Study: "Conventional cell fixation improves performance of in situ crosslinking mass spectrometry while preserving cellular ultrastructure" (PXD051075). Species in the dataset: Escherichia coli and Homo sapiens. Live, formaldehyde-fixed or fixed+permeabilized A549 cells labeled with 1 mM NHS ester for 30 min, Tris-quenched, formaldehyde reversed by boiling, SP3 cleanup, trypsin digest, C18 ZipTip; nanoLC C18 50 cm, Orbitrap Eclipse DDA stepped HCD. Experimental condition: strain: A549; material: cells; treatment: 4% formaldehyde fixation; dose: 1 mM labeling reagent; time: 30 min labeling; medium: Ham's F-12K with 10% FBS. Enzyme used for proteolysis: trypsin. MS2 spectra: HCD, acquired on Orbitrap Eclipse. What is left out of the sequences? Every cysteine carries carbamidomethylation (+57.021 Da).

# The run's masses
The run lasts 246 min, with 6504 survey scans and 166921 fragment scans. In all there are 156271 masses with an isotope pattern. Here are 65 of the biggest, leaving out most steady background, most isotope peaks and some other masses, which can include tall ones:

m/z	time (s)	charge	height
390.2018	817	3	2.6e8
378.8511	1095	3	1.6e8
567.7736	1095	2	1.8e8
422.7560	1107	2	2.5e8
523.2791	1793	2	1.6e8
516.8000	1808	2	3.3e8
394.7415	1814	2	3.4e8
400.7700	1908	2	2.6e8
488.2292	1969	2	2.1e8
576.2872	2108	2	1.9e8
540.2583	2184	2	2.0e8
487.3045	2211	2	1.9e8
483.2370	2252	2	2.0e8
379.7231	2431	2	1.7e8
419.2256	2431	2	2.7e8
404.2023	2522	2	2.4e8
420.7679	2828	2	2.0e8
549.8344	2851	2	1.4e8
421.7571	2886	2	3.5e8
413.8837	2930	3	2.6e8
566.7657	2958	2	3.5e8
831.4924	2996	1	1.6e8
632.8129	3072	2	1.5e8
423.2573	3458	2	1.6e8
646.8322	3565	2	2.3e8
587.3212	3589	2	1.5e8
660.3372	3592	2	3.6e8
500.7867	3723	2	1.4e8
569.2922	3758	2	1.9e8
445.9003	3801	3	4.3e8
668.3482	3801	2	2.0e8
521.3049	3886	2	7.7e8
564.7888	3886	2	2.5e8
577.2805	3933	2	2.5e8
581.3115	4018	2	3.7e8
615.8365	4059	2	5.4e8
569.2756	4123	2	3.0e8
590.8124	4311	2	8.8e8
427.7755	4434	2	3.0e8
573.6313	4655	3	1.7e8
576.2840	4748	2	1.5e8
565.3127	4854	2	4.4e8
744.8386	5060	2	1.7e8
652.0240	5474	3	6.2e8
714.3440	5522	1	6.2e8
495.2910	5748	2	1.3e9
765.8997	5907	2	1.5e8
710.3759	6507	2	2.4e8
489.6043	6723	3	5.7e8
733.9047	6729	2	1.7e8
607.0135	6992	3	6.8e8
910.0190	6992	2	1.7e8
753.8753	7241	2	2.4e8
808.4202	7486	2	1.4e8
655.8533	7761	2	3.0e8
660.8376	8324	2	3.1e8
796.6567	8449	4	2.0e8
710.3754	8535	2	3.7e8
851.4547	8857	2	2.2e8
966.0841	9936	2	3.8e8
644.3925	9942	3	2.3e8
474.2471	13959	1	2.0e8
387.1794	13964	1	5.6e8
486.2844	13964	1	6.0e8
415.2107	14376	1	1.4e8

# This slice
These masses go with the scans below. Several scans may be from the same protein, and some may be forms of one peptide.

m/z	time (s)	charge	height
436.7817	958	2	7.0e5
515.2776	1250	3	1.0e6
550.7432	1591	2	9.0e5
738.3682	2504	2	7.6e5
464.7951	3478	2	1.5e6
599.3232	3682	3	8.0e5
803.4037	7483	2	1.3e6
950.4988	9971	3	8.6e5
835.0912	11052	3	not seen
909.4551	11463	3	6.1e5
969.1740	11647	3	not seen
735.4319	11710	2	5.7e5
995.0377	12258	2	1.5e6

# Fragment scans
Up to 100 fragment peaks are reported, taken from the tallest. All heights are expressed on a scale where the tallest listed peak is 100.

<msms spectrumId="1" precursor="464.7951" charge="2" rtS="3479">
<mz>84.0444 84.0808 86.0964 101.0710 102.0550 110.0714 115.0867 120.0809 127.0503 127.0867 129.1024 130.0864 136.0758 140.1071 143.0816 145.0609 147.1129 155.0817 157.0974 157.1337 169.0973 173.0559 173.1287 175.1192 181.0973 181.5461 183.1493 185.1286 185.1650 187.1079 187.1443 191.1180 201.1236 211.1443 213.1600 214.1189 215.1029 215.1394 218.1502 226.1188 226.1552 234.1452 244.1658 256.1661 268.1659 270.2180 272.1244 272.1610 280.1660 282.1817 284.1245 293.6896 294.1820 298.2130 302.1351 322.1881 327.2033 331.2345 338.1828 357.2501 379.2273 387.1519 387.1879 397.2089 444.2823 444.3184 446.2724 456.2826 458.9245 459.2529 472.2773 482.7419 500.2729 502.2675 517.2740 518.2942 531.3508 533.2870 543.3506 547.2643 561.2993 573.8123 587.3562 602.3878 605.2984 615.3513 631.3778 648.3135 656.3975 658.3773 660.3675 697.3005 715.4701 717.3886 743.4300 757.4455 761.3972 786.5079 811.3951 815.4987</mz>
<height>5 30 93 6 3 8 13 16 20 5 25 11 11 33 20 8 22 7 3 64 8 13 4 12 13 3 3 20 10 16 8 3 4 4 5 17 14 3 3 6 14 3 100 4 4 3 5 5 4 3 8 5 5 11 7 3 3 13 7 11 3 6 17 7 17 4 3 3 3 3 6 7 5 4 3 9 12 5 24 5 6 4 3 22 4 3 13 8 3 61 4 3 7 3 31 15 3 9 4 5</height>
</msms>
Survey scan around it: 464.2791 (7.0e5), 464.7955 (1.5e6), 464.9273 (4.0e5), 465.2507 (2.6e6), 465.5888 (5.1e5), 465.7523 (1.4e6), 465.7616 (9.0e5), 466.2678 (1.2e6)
Leading candidate: AAALASLK[Propionyl]K
Posterior probability: 0.75
Other candidates: anything else (prob. 0.25)
What each peak is: 86.0964 = Imm-L/I; 84.0808 = Imm-K-NH3; 129.1024 = y1-H2O; 147.1129 = y1; 602.3878 = y5; 143.0816 = b2; 214.1189 = b3; 115.0867 = a2; 331.2345 = y2; 531.3508 = y4; 130.0864 = y1-NH3; 786.5079 = y7; 715.4701 = y6; 272.1610 = int LAS; 256.1661 = int AAL; 444.3184 = y3; 456.2826 = precursor-NH3²⁺; 327.2033 = b4

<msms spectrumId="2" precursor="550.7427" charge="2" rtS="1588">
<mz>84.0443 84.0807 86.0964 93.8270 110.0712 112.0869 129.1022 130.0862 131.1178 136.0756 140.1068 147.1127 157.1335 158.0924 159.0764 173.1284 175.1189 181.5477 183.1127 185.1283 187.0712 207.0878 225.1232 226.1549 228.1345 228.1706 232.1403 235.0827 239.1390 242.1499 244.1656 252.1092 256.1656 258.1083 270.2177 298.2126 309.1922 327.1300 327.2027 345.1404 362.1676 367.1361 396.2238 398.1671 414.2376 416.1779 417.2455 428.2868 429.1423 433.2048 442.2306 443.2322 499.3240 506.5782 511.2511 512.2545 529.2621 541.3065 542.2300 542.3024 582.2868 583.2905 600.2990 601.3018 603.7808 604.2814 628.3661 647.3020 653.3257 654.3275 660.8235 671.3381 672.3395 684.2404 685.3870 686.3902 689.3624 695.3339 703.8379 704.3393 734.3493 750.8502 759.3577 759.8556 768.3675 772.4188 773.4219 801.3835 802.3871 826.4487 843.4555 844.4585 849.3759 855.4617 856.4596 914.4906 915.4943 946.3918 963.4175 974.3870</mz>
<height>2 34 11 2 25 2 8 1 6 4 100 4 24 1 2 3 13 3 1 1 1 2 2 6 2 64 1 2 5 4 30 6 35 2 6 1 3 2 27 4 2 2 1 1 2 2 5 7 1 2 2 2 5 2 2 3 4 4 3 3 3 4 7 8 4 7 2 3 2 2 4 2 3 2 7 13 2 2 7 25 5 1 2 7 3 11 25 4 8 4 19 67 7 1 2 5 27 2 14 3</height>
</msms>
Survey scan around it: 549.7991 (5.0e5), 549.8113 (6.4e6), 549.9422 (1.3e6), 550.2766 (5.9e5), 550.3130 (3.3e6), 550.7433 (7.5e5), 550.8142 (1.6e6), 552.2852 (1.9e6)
Leading candidate: HNDMADLER
Posterior probability: 0.90
What each peak is: 110.0712 = Imm-H; 963.4175 = y8; 175.1189 = y1; 86.0964 = Imm-L/I; 849.3759 = y7; 252.1092 = b2; 417.2455 = y3; 734.3493 = y6; 542.2300 = precursor-NH3²⁺; 112.0869 = Imm-R-NH3; 367.1361 = b3; 235.0827 = b2-NH3; 84.0443 = Imm-E-H2O; 946.3918 = y8-NH3; 684.2404 = b6; 158.0924 = y1-NH3

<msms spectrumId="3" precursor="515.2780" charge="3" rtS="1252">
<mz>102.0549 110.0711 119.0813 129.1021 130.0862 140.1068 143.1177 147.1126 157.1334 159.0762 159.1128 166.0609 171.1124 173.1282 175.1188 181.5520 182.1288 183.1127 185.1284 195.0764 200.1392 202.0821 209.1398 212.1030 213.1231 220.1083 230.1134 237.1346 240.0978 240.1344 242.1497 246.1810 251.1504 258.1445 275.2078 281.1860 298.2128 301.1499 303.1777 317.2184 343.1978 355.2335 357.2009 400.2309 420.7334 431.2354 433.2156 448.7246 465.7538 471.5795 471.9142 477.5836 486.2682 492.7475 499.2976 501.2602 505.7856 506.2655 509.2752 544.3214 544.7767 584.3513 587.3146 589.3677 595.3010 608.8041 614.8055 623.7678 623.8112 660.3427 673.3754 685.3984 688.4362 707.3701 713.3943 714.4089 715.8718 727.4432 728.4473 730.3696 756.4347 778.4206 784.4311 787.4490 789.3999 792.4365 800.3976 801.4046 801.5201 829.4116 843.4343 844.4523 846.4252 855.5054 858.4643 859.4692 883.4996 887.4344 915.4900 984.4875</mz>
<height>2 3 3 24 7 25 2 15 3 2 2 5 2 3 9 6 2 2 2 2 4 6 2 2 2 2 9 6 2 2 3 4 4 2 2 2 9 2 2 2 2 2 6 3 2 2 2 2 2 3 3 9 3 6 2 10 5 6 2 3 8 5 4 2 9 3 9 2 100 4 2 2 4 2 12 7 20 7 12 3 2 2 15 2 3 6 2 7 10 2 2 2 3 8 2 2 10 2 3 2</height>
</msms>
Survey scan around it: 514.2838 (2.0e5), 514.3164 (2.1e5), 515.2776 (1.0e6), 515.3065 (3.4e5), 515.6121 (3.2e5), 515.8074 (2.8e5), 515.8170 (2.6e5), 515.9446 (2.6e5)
Leading candidate: LK[Propionyl]GTSPSSSSRPQR
Posterior probability: 0.90
What each peak is: 623.8112 = y12²⁺; 715.8718 = y13²⁺; 501.2602 = y9²⁺; 614.8055 = y12-H2O²⁺; 298.2128 = b2; 477.5836 = y13³⁺; 595.3010 = y11²⁺; 175.1188 = y1; 544.7767 = y10²⁺; 492.7475 = y9-NH3²⁺; 400.2309 = y3; 343.1978 = int K[Propionyl]GT; 281.1860 = b2-NH3; 303.1777 = y2; 984.4875 = y9-NH3; 887.4344 = y8-NH3; 509.2752 = precursor-H2O³⁺; 800.3976 = y7-NH3; 355.2335 = b3

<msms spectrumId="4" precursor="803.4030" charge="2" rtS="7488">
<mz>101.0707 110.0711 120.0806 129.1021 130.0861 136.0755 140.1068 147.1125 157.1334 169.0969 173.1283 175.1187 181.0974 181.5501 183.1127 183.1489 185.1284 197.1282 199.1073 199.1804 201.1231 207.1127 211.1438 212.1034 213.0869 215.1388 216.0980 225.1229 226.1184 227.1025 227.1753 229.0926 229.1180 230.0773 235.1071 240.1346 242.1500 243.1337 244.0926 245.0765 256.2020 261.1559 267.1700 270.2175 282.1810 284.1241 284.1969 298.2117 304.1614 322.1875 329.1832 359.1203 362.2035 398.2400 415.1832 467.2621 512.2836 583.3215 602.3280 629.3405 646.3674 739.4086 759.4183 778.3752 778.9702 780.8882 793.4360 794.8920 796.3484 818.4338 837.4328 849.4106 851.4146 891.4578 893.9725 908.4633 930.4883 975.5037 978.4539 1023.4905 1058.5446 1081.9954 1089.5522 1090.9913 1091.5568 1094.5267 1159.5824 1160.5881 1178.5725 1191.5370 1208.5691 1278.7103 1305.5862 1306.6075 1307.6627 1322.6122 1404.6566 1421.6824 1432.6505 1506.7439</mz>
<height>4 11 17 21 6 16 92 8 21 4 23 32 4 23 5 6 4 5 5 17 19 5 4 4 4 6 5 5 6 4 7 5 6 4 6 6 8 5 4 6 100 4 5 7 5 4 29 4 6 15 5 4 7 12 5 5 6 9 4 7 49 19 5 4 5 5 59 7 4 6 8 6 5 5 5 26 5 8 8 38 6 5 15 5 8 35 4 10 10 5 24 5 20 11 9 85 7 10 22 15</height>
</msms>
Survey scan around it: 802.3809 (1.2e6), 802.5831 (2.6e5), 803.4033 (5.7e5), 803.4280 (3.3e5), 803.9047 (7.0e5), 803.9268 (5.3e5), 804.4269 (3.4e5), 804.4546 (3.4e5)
Leading candidate: K[Propionyl]VNNADDFPNLFR
Posterior probability: 0.85
Other candidates: anything else (prob. 0.15)
What each peak is: 256.2020 = a2; 1322.6122 = y11; 793.4360 = y6; 646.3674 = y5; 1023.4905 = y8; 1094.5267 = y9; 175.1187 = y1; 284.1969 = b2; 908.4633 = y7; 1208.5691 = y10; 157.1334 = a1; 1305.5862 = y11-NH3; 120.0806 = Imm-F; 322.1875 = y2; 398.2400 = b3; 1421.6824 = y12; 583.3215 = b5; 629.3405 = y5-NH3; 1404.6566 = y12-NH3; 794.8920 = precursor-NH3²⁺; 512.2836 = b4; 1191.5370 = y10-NH3; 229.0926 = int NN; 267.1700 = b2-NH3; 212.1034 = int PN; 796.3484 = b7-NH3

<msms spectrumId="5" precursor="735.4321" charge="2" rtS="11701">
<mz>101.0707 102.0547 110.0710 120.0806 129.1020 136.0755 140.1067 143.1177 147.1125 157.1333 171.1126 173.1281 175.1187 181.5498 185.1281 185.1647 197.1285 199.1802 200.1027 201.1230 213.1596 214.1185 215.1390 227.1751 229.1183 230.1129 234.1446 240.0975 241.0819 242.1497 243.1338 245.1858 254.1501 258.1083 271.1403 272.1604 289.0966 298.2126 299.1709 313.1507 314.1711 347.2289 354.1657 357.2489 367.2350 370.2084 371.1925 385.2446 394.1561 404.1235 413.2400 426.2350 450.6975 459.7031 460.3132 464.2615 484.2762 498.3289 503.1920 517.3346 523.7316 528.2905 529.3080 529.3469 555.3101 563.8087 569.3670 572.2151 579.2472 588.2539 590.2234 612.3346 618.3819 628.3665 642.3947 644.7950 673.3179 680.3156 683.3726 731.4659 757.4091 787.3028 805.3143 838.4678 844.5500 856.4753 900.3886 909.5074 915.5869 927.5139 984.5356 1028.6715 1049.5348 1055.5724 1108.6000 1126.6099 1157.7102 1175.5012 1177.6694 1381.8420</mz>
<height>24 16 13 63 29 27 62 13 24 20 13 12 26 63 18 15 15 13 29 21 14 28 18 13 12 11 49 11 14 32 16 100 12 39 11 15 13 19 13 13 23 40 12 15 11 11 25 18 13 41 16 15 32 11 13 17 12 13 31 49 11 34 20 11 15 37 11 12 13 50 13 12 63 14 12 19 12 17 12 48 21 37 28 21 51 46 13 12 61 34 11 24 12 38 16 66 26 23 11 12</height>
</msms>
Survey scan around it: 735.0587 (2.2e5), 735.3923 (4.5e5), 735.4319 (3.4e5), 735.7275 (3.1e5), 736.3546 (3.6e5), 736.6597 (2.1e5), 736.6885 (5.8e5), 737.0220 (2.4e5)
Leading candidate: AASTIK[Propionyl]EVAQAVLL
Posterior probability: 0.90
What each peak is: 245.1858 = y2; 1126.6099 = b11; 856.4753 = b8; 1055.5724 = b10; 563.8087 = b11²⁺; 528.2905 = b10²⁺; 927.5139 = b9; 101.0707 = Imm-Q; 838.4678 = b8-H2O; 757.4091 = b7; 464.2615 = b9²⁺; 102.0547 = Imm-E; 1108.6000 = b11-H2O; 413.2400 = int K[Propionyl]EV; 426.2350 = b5-H2O; 628.3665 = b6; 227.1751 = y2-H2O; 313.1507 = b4-H2O; 299.1709 = int VAQ; 909.5074 = b9-H2O; 484.2762 = int K[Propionyl]EVA; 370.2084 = int VAQA; 271.1403 = int AQA; 230.1129 = b3

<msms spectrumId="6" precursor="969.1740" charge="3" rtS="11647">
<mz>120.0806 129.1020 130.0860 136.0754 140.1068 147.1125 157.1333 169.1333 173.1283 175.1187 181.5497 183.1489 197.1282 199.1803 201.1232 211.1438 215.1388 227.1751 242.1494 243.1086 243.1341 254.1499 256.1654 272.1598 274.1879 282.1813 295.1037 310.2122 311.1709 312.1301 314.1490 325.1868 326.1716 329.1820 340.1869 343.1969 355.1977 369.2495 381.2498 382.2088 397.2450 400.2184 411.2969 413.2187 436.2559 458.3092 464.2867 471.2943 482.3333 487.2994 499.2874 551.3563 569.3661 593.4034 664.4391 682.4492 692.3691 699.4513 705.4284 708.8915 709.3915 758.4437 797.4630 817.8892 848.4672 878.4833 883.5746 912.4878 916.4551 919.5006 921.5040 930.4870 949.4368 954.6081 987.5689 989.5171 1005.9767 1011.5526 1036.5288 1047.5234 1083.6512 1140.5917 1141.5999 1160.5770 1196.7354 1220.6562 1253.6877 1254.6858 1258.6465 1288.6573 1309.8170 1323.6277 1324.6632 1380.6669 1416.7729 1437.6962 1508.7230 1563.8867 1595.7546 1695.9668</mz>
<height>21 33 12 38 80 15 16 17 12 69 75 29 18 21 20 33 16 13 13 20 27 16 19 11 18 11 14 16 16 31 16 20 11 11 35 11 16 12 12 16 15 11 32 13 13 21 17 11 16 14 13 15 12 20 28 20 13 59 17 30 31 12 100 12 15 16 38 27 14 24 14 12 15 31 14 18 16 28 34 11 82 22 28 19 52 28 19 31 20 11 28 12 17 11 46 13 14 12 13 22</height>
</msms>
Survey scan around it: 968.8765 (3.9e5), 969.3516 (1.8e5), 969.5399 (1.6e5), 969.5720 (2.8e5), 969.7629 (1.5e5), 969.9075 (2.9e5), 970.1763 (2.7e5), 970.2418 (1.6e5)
Leading candidate: LESLSAATTFEPLEPVK[Propionyl]DTDIQGFLK
Posterior probability: 0.40
Other candidates: anything else (prob. 0.60)
What each peak is: 1416.7729 = y12; 1036.5288 = y9; 129.1020 = y1-H2O; 709.3915 = y12²⁺+i; 708.8915 = y12²⁺; 1220.6562 = y10; 243.1341 = b2; 120.0806 = Imm-F; 705.4284 = y6; 464.2867 = y4; 215.1388 = a2; 878.4833 = y15²⁺; 147.1125 = y1; 921.5040 = y8; 130.0860 = y1-NH3

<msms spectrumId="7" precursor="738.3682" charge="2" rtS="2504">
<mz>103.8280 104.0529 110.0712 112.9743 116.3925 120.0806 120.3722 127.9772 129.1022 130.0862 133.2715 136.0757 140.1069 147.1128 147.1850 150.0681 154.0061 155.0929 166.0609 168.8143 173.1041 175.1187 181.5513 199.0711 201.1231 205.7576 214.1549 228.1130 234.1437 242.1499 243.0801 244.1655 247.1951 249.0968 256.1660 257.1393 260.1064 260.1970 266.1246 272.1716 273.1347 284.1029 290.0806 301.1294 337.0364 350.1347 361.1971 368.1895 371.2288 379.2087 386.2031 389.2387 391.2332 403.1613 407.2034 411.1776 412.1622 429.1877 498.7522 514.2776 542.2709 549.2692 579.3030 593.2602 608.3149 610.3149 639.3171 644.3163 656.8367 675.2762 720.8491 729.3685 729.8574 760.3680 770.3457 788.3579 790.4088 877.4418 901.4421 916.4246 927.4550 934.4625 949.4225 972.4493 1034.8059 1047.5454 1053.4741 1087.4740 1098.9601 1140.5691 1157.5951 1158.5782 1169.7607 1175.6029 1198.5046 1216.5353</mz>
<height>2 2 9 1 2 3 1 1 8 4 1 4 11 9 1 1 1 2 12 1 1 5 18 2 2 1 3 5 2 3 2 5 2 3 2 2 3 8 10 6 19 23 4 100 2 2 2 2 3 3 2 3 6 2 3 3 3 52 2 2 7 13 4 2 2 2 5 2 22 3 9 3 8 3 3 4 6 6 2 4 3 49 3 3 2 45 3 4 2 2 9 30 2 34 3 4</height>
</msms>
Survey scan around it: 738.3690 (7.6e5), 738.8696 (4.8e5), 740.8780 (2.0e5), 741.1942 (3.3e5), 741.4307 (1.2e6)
Leading candidate: YHQIGSGK[Propionyl]CEIK
Posterior probability: 0.90
What each peak is: 301.1294 = b2; 429.1877 = b3; 934.4625 = y8; 1047.5454 = y9; 1175.6029 = y10; 1158.5782 = y10-NH3; 656.8367 = y11²⁺; 273.1347 = a2; 549.2692 = y4; 266.1246 = int HQ; 110.0712 = Imm-H; 147.1128 = y1; 1157.5951 = y10-H2O; 260.1970 = y2; 129.1022 = y1-H2O; 729.8574 = precursor-NH3²⁺; 542.2709 = b4; 790.4088 = y6; 877.4418 = y7; 579.3030 = y10-H2O²⁺; 130.0862 = y1-NH3; 136.0757 = Imm-Y; 290.0806 = int CE; 1216.5353 = b10; 411.1776 = b3-H2O; 927.4550 = b8; 379.2087 = int HQI; 242.1499 = int QI; 412.1622 = b3-NH3; 371.2288 = y3-H2O; 389.2387 = y3; 214.1549 = int QI-CO; 729.3685 = precursor-H2O²⁺; 514.2776 = a4; 403.1613 = int CEI; 386.2031 = int QIGS

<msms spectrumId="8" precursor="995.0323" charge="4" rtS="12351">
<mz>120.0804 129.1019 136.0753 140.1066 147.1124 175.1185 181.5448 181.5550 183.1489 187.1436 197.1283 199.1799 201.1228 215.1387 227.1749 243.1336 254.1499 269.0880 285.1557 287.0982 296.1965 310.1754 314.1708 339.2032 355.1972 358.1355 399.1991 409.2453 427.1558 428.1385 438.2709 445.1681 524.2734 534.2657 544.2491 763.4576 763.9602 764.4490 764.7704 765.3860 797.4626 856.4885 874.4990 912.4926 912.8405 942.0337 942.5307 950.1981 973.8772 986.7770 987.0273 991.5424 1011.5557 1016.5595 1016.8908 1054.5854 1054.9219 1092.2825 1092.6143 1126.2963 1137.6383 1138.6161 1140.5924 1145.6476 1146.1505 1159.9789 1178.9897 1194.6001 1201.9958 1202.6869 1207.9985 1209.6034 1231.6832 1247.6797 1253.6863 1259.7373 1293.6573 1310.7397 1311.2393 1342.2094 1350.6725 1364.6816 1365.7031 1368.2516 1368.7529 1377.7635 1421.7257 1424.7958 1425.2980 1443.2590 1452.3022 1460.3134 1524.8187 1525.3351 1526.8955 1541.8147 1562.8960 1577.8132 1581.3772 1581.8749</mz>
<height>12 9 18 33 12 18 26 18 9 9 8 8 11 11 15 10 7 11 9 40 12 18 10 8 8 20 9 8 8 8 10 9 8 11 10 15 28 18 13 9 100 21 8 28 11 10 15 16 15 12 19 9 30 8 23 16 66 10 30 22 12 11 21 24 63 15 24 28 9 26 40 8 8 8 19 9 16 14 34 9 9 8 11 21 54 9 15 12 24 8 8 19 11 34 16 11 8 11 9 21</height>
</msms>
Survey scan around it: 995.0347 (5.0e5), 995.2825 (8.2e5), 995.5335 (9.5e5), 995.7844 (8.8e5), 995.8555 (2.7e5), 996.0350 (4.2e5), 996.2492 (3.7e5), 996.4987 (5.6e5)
Leading candidate: no reliable match

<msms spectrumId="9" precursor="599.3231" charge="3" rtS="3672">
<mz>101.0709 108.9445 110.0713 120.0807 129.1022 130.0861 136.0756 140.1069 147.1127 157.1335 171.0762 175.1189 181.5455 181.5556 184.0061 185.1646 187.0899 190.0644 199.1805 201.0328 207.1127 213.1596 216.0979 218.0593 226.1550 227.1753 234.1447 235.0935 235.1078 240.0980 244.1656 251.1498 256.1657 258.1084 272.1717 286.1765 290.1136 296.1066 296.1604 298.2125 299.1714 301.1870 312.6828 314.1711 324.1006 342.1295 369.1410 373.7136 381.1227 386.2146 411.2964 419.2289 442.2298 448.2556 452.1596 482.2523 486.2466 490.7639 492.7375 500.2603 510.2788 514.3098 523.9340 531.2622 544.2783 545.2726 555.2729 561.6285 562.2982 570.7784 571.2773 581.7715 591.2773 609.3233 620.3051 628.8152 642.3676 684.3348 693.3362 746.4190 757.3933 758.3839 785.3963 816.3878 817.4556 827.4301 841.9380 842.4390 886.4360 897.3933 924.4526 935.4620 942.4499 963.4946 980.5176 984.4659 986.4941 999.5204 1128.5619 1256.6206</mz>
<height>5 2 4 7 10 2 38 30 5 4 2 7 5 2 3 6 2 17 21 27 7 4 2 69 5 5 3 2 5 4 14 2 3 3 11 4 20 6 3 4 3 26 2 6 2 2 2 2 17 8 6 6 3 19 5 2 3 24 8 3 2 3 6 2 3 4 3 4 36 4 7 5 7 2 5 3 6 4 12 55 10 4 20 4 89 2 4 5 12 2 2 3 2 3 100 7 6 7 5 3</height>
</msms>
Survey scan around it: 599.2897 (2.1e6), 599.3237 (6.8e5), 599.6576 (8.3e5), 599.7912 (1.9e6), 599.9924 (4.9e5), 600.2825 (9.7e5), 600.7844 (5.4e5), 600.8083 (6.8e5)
Leading candidate: LLK[Propionyl]EQEIEDQKNPR
Posterior probability: 0.90
What each peak is: 199.1805 = a2; 785.3963 = y12²⁺; 886.4360 = y7; 693.3362 = y11²⁺; 272.1717 = y2; 757.3933 = y6; 386.2146 = y3; 999.5204 = y8; 175.1189 = y1; 642.3676 = y5; 523.9340 = y12³⁺; 411.2964 = b3; 1128.5619 = y9; 842.4390 = y13²⁺+i; 101.0709 = Imm-Q; 227.1753 = b2; 620.3051 = y10-NH3²⁺; 841.9380 = y13²⁺; 561.6285 = y13³⁺; 684.3348 = y11-H2O²⁺; 1256.6206 = y10; 514.3098 = y4; 628.8152 = y10²⁺; 500.2603 = y8²⁺

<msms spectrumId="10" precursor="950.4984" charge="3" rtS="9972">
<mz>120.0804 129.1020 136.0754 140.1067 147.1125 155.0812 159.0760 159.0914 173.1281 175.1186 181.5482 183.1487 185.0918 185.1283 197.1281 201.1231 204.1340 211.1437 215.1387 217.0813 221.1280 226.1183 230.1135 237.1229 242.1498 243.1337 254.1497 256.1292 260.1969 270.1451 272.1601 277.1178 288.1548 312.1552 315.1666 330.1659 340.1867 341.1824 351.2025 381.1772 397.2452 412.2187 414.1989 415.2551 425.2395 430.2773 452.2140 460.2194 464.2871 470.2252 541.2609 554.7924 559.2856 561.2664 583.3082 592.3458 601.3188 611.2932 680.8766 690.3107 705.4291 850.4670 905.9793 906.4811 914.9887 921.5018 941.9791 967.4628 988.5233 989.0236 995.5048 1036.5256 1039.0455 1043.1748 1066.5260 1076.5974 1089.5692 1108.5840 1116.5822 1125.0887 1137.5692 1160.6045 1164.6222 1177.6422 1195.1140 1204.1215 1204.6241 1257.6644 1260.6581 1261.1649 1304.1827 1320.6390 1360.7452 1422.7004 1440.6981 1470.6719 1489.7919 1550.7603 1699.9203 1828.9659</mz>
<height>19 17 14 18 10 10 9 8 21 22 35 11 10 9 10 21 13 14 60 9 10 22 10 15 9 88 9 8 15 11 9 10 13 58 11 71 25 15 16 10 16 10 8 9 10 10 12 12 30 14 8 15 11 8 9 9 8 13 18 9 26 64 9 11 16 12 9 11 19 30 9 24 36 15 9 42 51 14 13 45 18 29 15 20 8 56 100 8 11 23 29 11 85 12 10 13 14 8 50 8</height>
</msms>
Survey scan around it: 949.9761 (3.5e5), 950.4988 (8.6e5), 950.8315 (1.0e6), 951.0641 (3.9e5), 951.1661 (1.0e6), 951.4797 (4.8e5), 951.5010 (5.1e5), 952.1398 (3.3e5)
Leading candidate: LESLSAATTFEPLEPVKDTDIQGFLK
Posterior probability: 0.99
What each peak is: 1204.6241 = y22²⁺+i; 243.1337 = b2; 1360.7452 = y12; 330.1659 = b3; 850.4670 = y15²⁺; 215.1387 = a2; 312.1552 = b3-H2O; 1204.1215 = y22²⁺; 1089.5692 = y19²⁺; 1699.9203 = y15; 1125.0887 = y20²⁺; 1039.0455 = y18²⁺; 989.0236 = y17²⁺+i; 464.2871 = y4; 1304.1827 = y24²⁺; 1160.6045 = y21²⁺; 705.4291 = y6; 340.1867 = int EPL; 1036.5256 = y9; 1261.1649 = y23²⁺+i; 201.1231 = int SL; 173.1281 = int SL-CO; 120.0804 = Imm-F; 988.5233 = y17²⁺; 680.8766 = y12²⁺; 129.1020 = y1-H2O; 914.9887 = y16²⁺; 1164.6222 = y10; 260.1969 = y2; 1489.7919 = y13; 211.1437 = int PL; 288.1548 = int SLS; 1116.5822 = y20-NH3²⁺; 204.1340 = y3²⁺; 921.5018 = y8; 183.1487 = int PL-CO; 906.4811 = y16-NH3²⁺; 270.1451 = int SLS-H2O; 1260.6581 = y23²⁺; 230.1135 = int SAA; 277.1178 = int FE; 197.1281 = int PV; 147.1125 = y1; 425.2395 = b4-H2O; 159.0760 = int SA; 217.0813 = int ES; 583.3082 = b6-H2O; 254.1497 = int LSA-H2O; 592.3458 = y5; 272.1601 = int LSA; 905.9793 = y16-H2O²⁺; 242.1498 = int IQ; 1828.9659 = y16; 601.3188 = b6; 1195.1140 = y22-H2O²⁺; 414.1989 = int DIQG

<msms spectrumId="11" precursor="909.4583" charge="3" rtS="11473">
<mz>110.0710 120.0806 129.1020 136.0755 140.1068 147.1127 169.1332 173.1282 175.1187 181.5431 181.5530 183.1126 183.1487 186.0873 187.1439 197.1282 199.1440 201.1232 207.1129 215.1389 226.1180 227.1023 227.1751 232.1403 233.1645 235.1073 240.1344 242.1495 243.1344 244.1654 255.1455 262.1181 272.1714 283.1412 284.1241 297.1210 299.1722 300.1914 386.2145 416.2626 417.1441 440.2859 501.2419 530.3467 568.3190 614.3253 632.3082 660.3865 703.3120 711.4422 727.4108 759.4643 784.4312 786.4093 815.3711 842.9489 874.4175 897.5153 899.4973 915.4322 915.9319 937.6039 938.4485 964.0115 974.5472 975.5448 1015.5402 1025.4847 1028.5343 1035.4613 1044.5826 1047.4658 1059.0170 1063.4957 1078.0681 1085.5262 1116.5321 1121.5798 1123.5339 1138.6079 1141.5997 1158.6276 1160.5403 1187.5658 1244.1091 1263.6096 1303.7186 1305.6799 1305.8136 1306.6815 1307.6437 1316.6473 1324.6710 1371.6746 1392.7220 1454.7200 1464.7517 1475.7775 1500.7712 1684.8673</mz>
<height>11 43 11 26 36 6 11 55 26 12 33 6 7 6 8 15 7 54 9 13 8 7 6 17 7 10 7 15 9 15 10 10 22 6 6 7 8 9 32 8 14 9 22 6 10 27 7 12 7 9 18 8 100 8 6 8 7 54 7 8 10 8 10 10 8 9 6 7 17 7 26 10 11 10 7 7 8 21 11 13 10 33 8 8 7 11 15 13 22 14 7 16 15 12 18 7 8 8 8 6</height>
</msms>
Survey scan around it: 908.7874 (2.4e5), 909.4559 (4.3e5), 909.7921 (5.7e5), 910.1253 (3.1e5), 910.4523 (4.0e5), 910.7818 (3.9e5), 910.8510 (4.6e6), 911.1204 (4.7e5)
Leading candidate: TVVN[Deamidated]GKECINFASFNFLGLLDNPR
Posterior probability: 0.70
Other candidates: TVVNGKECIN[Deamidated]FASFNFLGLLDNPR (prob. 0.20)
Localization is not certain.
What each peak is under the best match: 784.4312 = y7; 173.1282 = a2; 201.1232 = b2; 897.5153 = y8; 120.0806 = Imm-F; 1158.6276 = y10; 386.2145 = y3; 614.3253 = y5; 1044.5826 = y9; 175.1187 = y1; 272.1714 = y2; 501.2419 = y4; 1392.7220 = y12; 727.4108 = y6; 1263.6096 = b11; 262.1181 = int NF; 915.9319 = b16²⁺+i; 255.1455 = y2-NH3; 235.1073 = int SF; 1141.5997 = y10-NH3; 300.1914 = b3; 207.1129 = int SF-CO; 915.4322 = b16²⁺; 1116.5321 = b10; 632.3082 = b11²⁺; 199.1440 = int VV; 227.1751 = int LL; 183.1126 = b2-H2O

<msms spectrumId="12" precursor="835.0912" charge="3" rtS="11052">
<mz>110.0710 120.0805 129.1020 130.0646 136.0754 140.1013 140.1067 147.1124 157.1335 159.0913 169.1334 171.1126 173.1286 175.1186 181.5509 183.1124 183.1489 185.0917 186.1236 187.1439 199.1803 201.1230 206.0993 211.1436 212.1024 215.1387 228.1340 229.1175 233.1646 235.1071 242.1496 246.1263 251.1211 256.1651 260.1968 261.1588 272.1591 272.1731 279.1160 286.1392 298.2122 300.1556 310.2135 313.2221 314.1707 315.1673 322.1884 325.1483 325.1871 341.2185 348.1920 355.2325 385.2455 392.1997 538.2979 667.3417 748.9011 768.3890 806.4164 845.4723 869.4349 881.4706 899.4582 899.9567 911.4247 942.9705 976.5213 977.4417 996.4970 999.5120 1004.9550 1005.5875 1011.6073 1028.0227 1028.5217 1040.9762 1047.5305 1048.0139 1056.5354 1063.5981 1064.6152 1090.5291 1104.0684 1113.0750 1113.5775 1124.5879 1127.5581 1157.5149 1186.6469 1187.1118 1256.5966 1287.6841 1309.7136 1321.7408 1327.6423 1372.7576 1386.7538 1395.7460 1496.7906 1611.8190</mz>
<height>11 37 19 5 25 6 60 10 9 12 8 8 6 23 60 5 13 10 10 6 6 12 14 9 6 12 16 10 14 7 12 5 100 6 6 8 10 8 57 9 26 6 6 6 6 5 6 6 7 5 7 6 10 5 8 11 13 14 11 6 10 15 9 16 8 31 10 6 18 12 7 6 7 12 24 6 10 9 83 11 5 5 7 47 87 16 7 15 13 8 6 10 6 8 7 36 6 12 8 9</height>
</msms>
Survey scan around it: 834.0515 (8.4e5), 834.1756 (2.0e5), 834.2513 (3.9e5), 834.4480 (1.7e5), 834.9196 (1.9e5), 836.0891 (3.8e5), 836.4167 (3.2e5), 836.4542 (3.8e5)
Leading candidate: MFIGGLSWDTSK[Propionyl]KDLTEYLSR
Posterior probability: 0.80
Other candidates: anything else (prob. 0.20)
What each peak is: 251.1211 = a2; 1113.5775 = y19²⁺+i; 1056.5354 = y18²⁺; 279.1160 = b2; 1113.0750 = y19²⁺; 120.0805 = Imm-F; 942.9705 = y15²⁺; 136.0754 = Imm-Y; 1028.5217 = y17²⁺+i; 175.1186 = y1; 996.4970 = y8; 1124.5879 = y9; 228.1340 = int IGG; 899.9567 = y14²⁺+i; 881.4706 = y7; 768.3890 = y6; 233.1646 = int FI-CO; 748.9011 = y12²⁺; 999.5120 = y16²⁺; 201.1230 = int LS; 215.1387 = int LT; 159.0913 = Imm-W; 1028.0227 = y17²⁺; 1395.7460 = y11; 667.3417 = y5; 806.4164 = y13²⁺; 229.1175 = int DL; 1047.5305 = y18-H2O²⁺; 272.1591 = int SK[Propionyl]; 899.4582 = y14²⁺; 1048.0139 = y18-NH3²⁺; 1611.8190 = y13; 261.1588 = int FI; 171.1126 = int IG; 1496.7906 = y12; 538.2979 = y4; 1104.0684 = y19-H2O²⁺; 173.1286 = int LS-CO; 187.1439 = int LT-CO; 313.2221 = int K[Propionyl]K; 315.1673 = int GGLS; 341.2185 = int IGGL; 392.1997 = b3; 183.1124 = int LS-H2O

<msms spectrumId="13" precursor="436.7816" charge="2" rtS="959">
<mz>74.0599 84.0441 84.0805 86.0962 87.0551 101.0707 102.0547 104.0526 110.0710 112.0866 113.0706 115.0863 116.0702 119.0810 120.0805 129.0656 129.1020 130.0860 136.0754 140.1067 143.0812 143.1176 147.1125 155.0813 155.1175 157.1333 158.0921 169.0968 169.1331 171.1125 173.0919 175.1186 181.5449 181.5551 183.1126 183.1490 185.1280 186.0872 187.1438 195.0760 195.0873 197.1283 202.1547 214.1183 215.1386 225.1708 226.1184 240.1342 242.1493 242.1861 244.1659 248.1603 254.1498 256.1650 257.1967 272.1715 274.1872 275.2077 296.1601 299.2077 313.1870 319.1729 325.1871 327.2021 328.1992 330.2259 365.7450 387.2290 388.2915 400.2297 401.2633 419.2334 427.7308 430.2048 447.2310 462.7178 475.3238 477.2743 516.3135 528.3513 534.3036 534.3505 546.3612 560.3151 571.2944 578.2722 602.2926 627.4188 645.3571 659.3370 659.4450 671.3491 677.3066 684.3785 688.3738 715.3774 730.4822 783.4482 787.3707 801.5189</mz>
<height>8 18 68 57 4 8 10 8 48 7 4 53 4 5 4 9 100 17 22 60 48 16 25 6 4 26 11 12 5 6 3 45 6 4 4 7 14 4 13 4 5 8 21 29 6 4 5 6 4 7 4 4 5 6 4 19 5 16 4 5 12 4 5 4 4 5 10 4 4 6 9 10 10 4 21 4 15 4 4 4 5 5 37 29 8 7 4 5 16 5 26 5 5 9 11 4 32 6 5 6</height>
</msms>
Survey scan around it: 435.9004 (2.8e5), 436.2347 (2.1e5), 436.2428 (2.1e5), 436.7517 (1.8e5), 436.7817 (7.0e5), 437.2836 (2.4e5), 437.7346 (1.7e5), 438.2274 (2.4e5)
Leading candidate: AAALASLKK
Posterior probability: 0.99
What each peak is: 129.1020 = y1-H2O; 84.0805 = Imm-K-NH3; 86.0962 = Imm-L/I; 115.0863 = a2; 143.0812 = b2; 546.3612 = y5; 730.4822 = y7; 214.1183 = b3; 659.4450 = y6; 147.1125 = y1; 130.0860 = y1-NH3; 275.2077 = y2; 475.3238 = y4; 365.7450 = y7²⁺; 401.2633 = y8²⁺; 801.5189 = y8; 256.1650 = int AAL; 330.2259 = y6²⁺; 299.2077 = a4; 327.2021 = b4; 528.3513 = y5-H2O; 388.2915 = y3; 257.1967 = y2-H2O

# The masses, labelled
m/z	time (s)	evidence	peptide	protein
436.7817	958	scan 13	AAALASLKK	SPTLC1
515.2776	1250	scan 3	LK[Propionyl]GTSPSSSSRPQR	NUP93
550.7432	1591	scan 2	HNDMADLER	SPTLC1
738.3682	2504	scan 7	YHQIGSGK[Propionyl]CEIK	HNRNPDL
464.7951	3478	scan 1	AAALASLK[Propionyl]K (uncertain)	SPTLC1, if the peptide is right
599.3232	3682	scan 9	LLK[Propionyl]EQEIEDQKNPR	SPTLC1
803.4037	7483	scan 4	K[Propionyl]VNNADDFPNLFR	ACACA
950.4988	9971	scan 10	LESLSAATTFEPLEPVKDTDIQGFLK	NUP93
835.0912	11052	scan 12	MFIGGLSWDTSK[Propionyl]KDLTEYLSR (uncertain)	HNRNPDL, if the peptide is right
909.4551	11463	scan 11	TVVN[Deamidated]GKECINFASFNFLGLLDNPR (site uncertain)	SPTLC1
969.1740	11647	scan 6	LESLSAATTFEPLEPVK[Propionyl]DTDIQGFLK (only a guess)	NUP93, if the peptide is right
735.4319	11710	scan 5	AASTIK[Propionyl]EVAQAVLL	SPTLC1
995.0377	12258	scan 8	unknown	-

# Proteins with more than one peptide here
- Scans 2, 5, 9, 11 and 13: 5 peptides of Serine palmitoyltransferase 1 (SPTLC1, O15269). These scans cover residues 93-116, 119-127, 211-233 and 460-473 of its 473 residues. Scan 1 may belong here too.
- Scans 3 and 10: 2 peptides of Nuclear pore complex protein Nup93 (NUP93, Q8N1F7). These scans cover residues 78-103 and 763-776 of its 819 residues. Scan 6 may belong here too.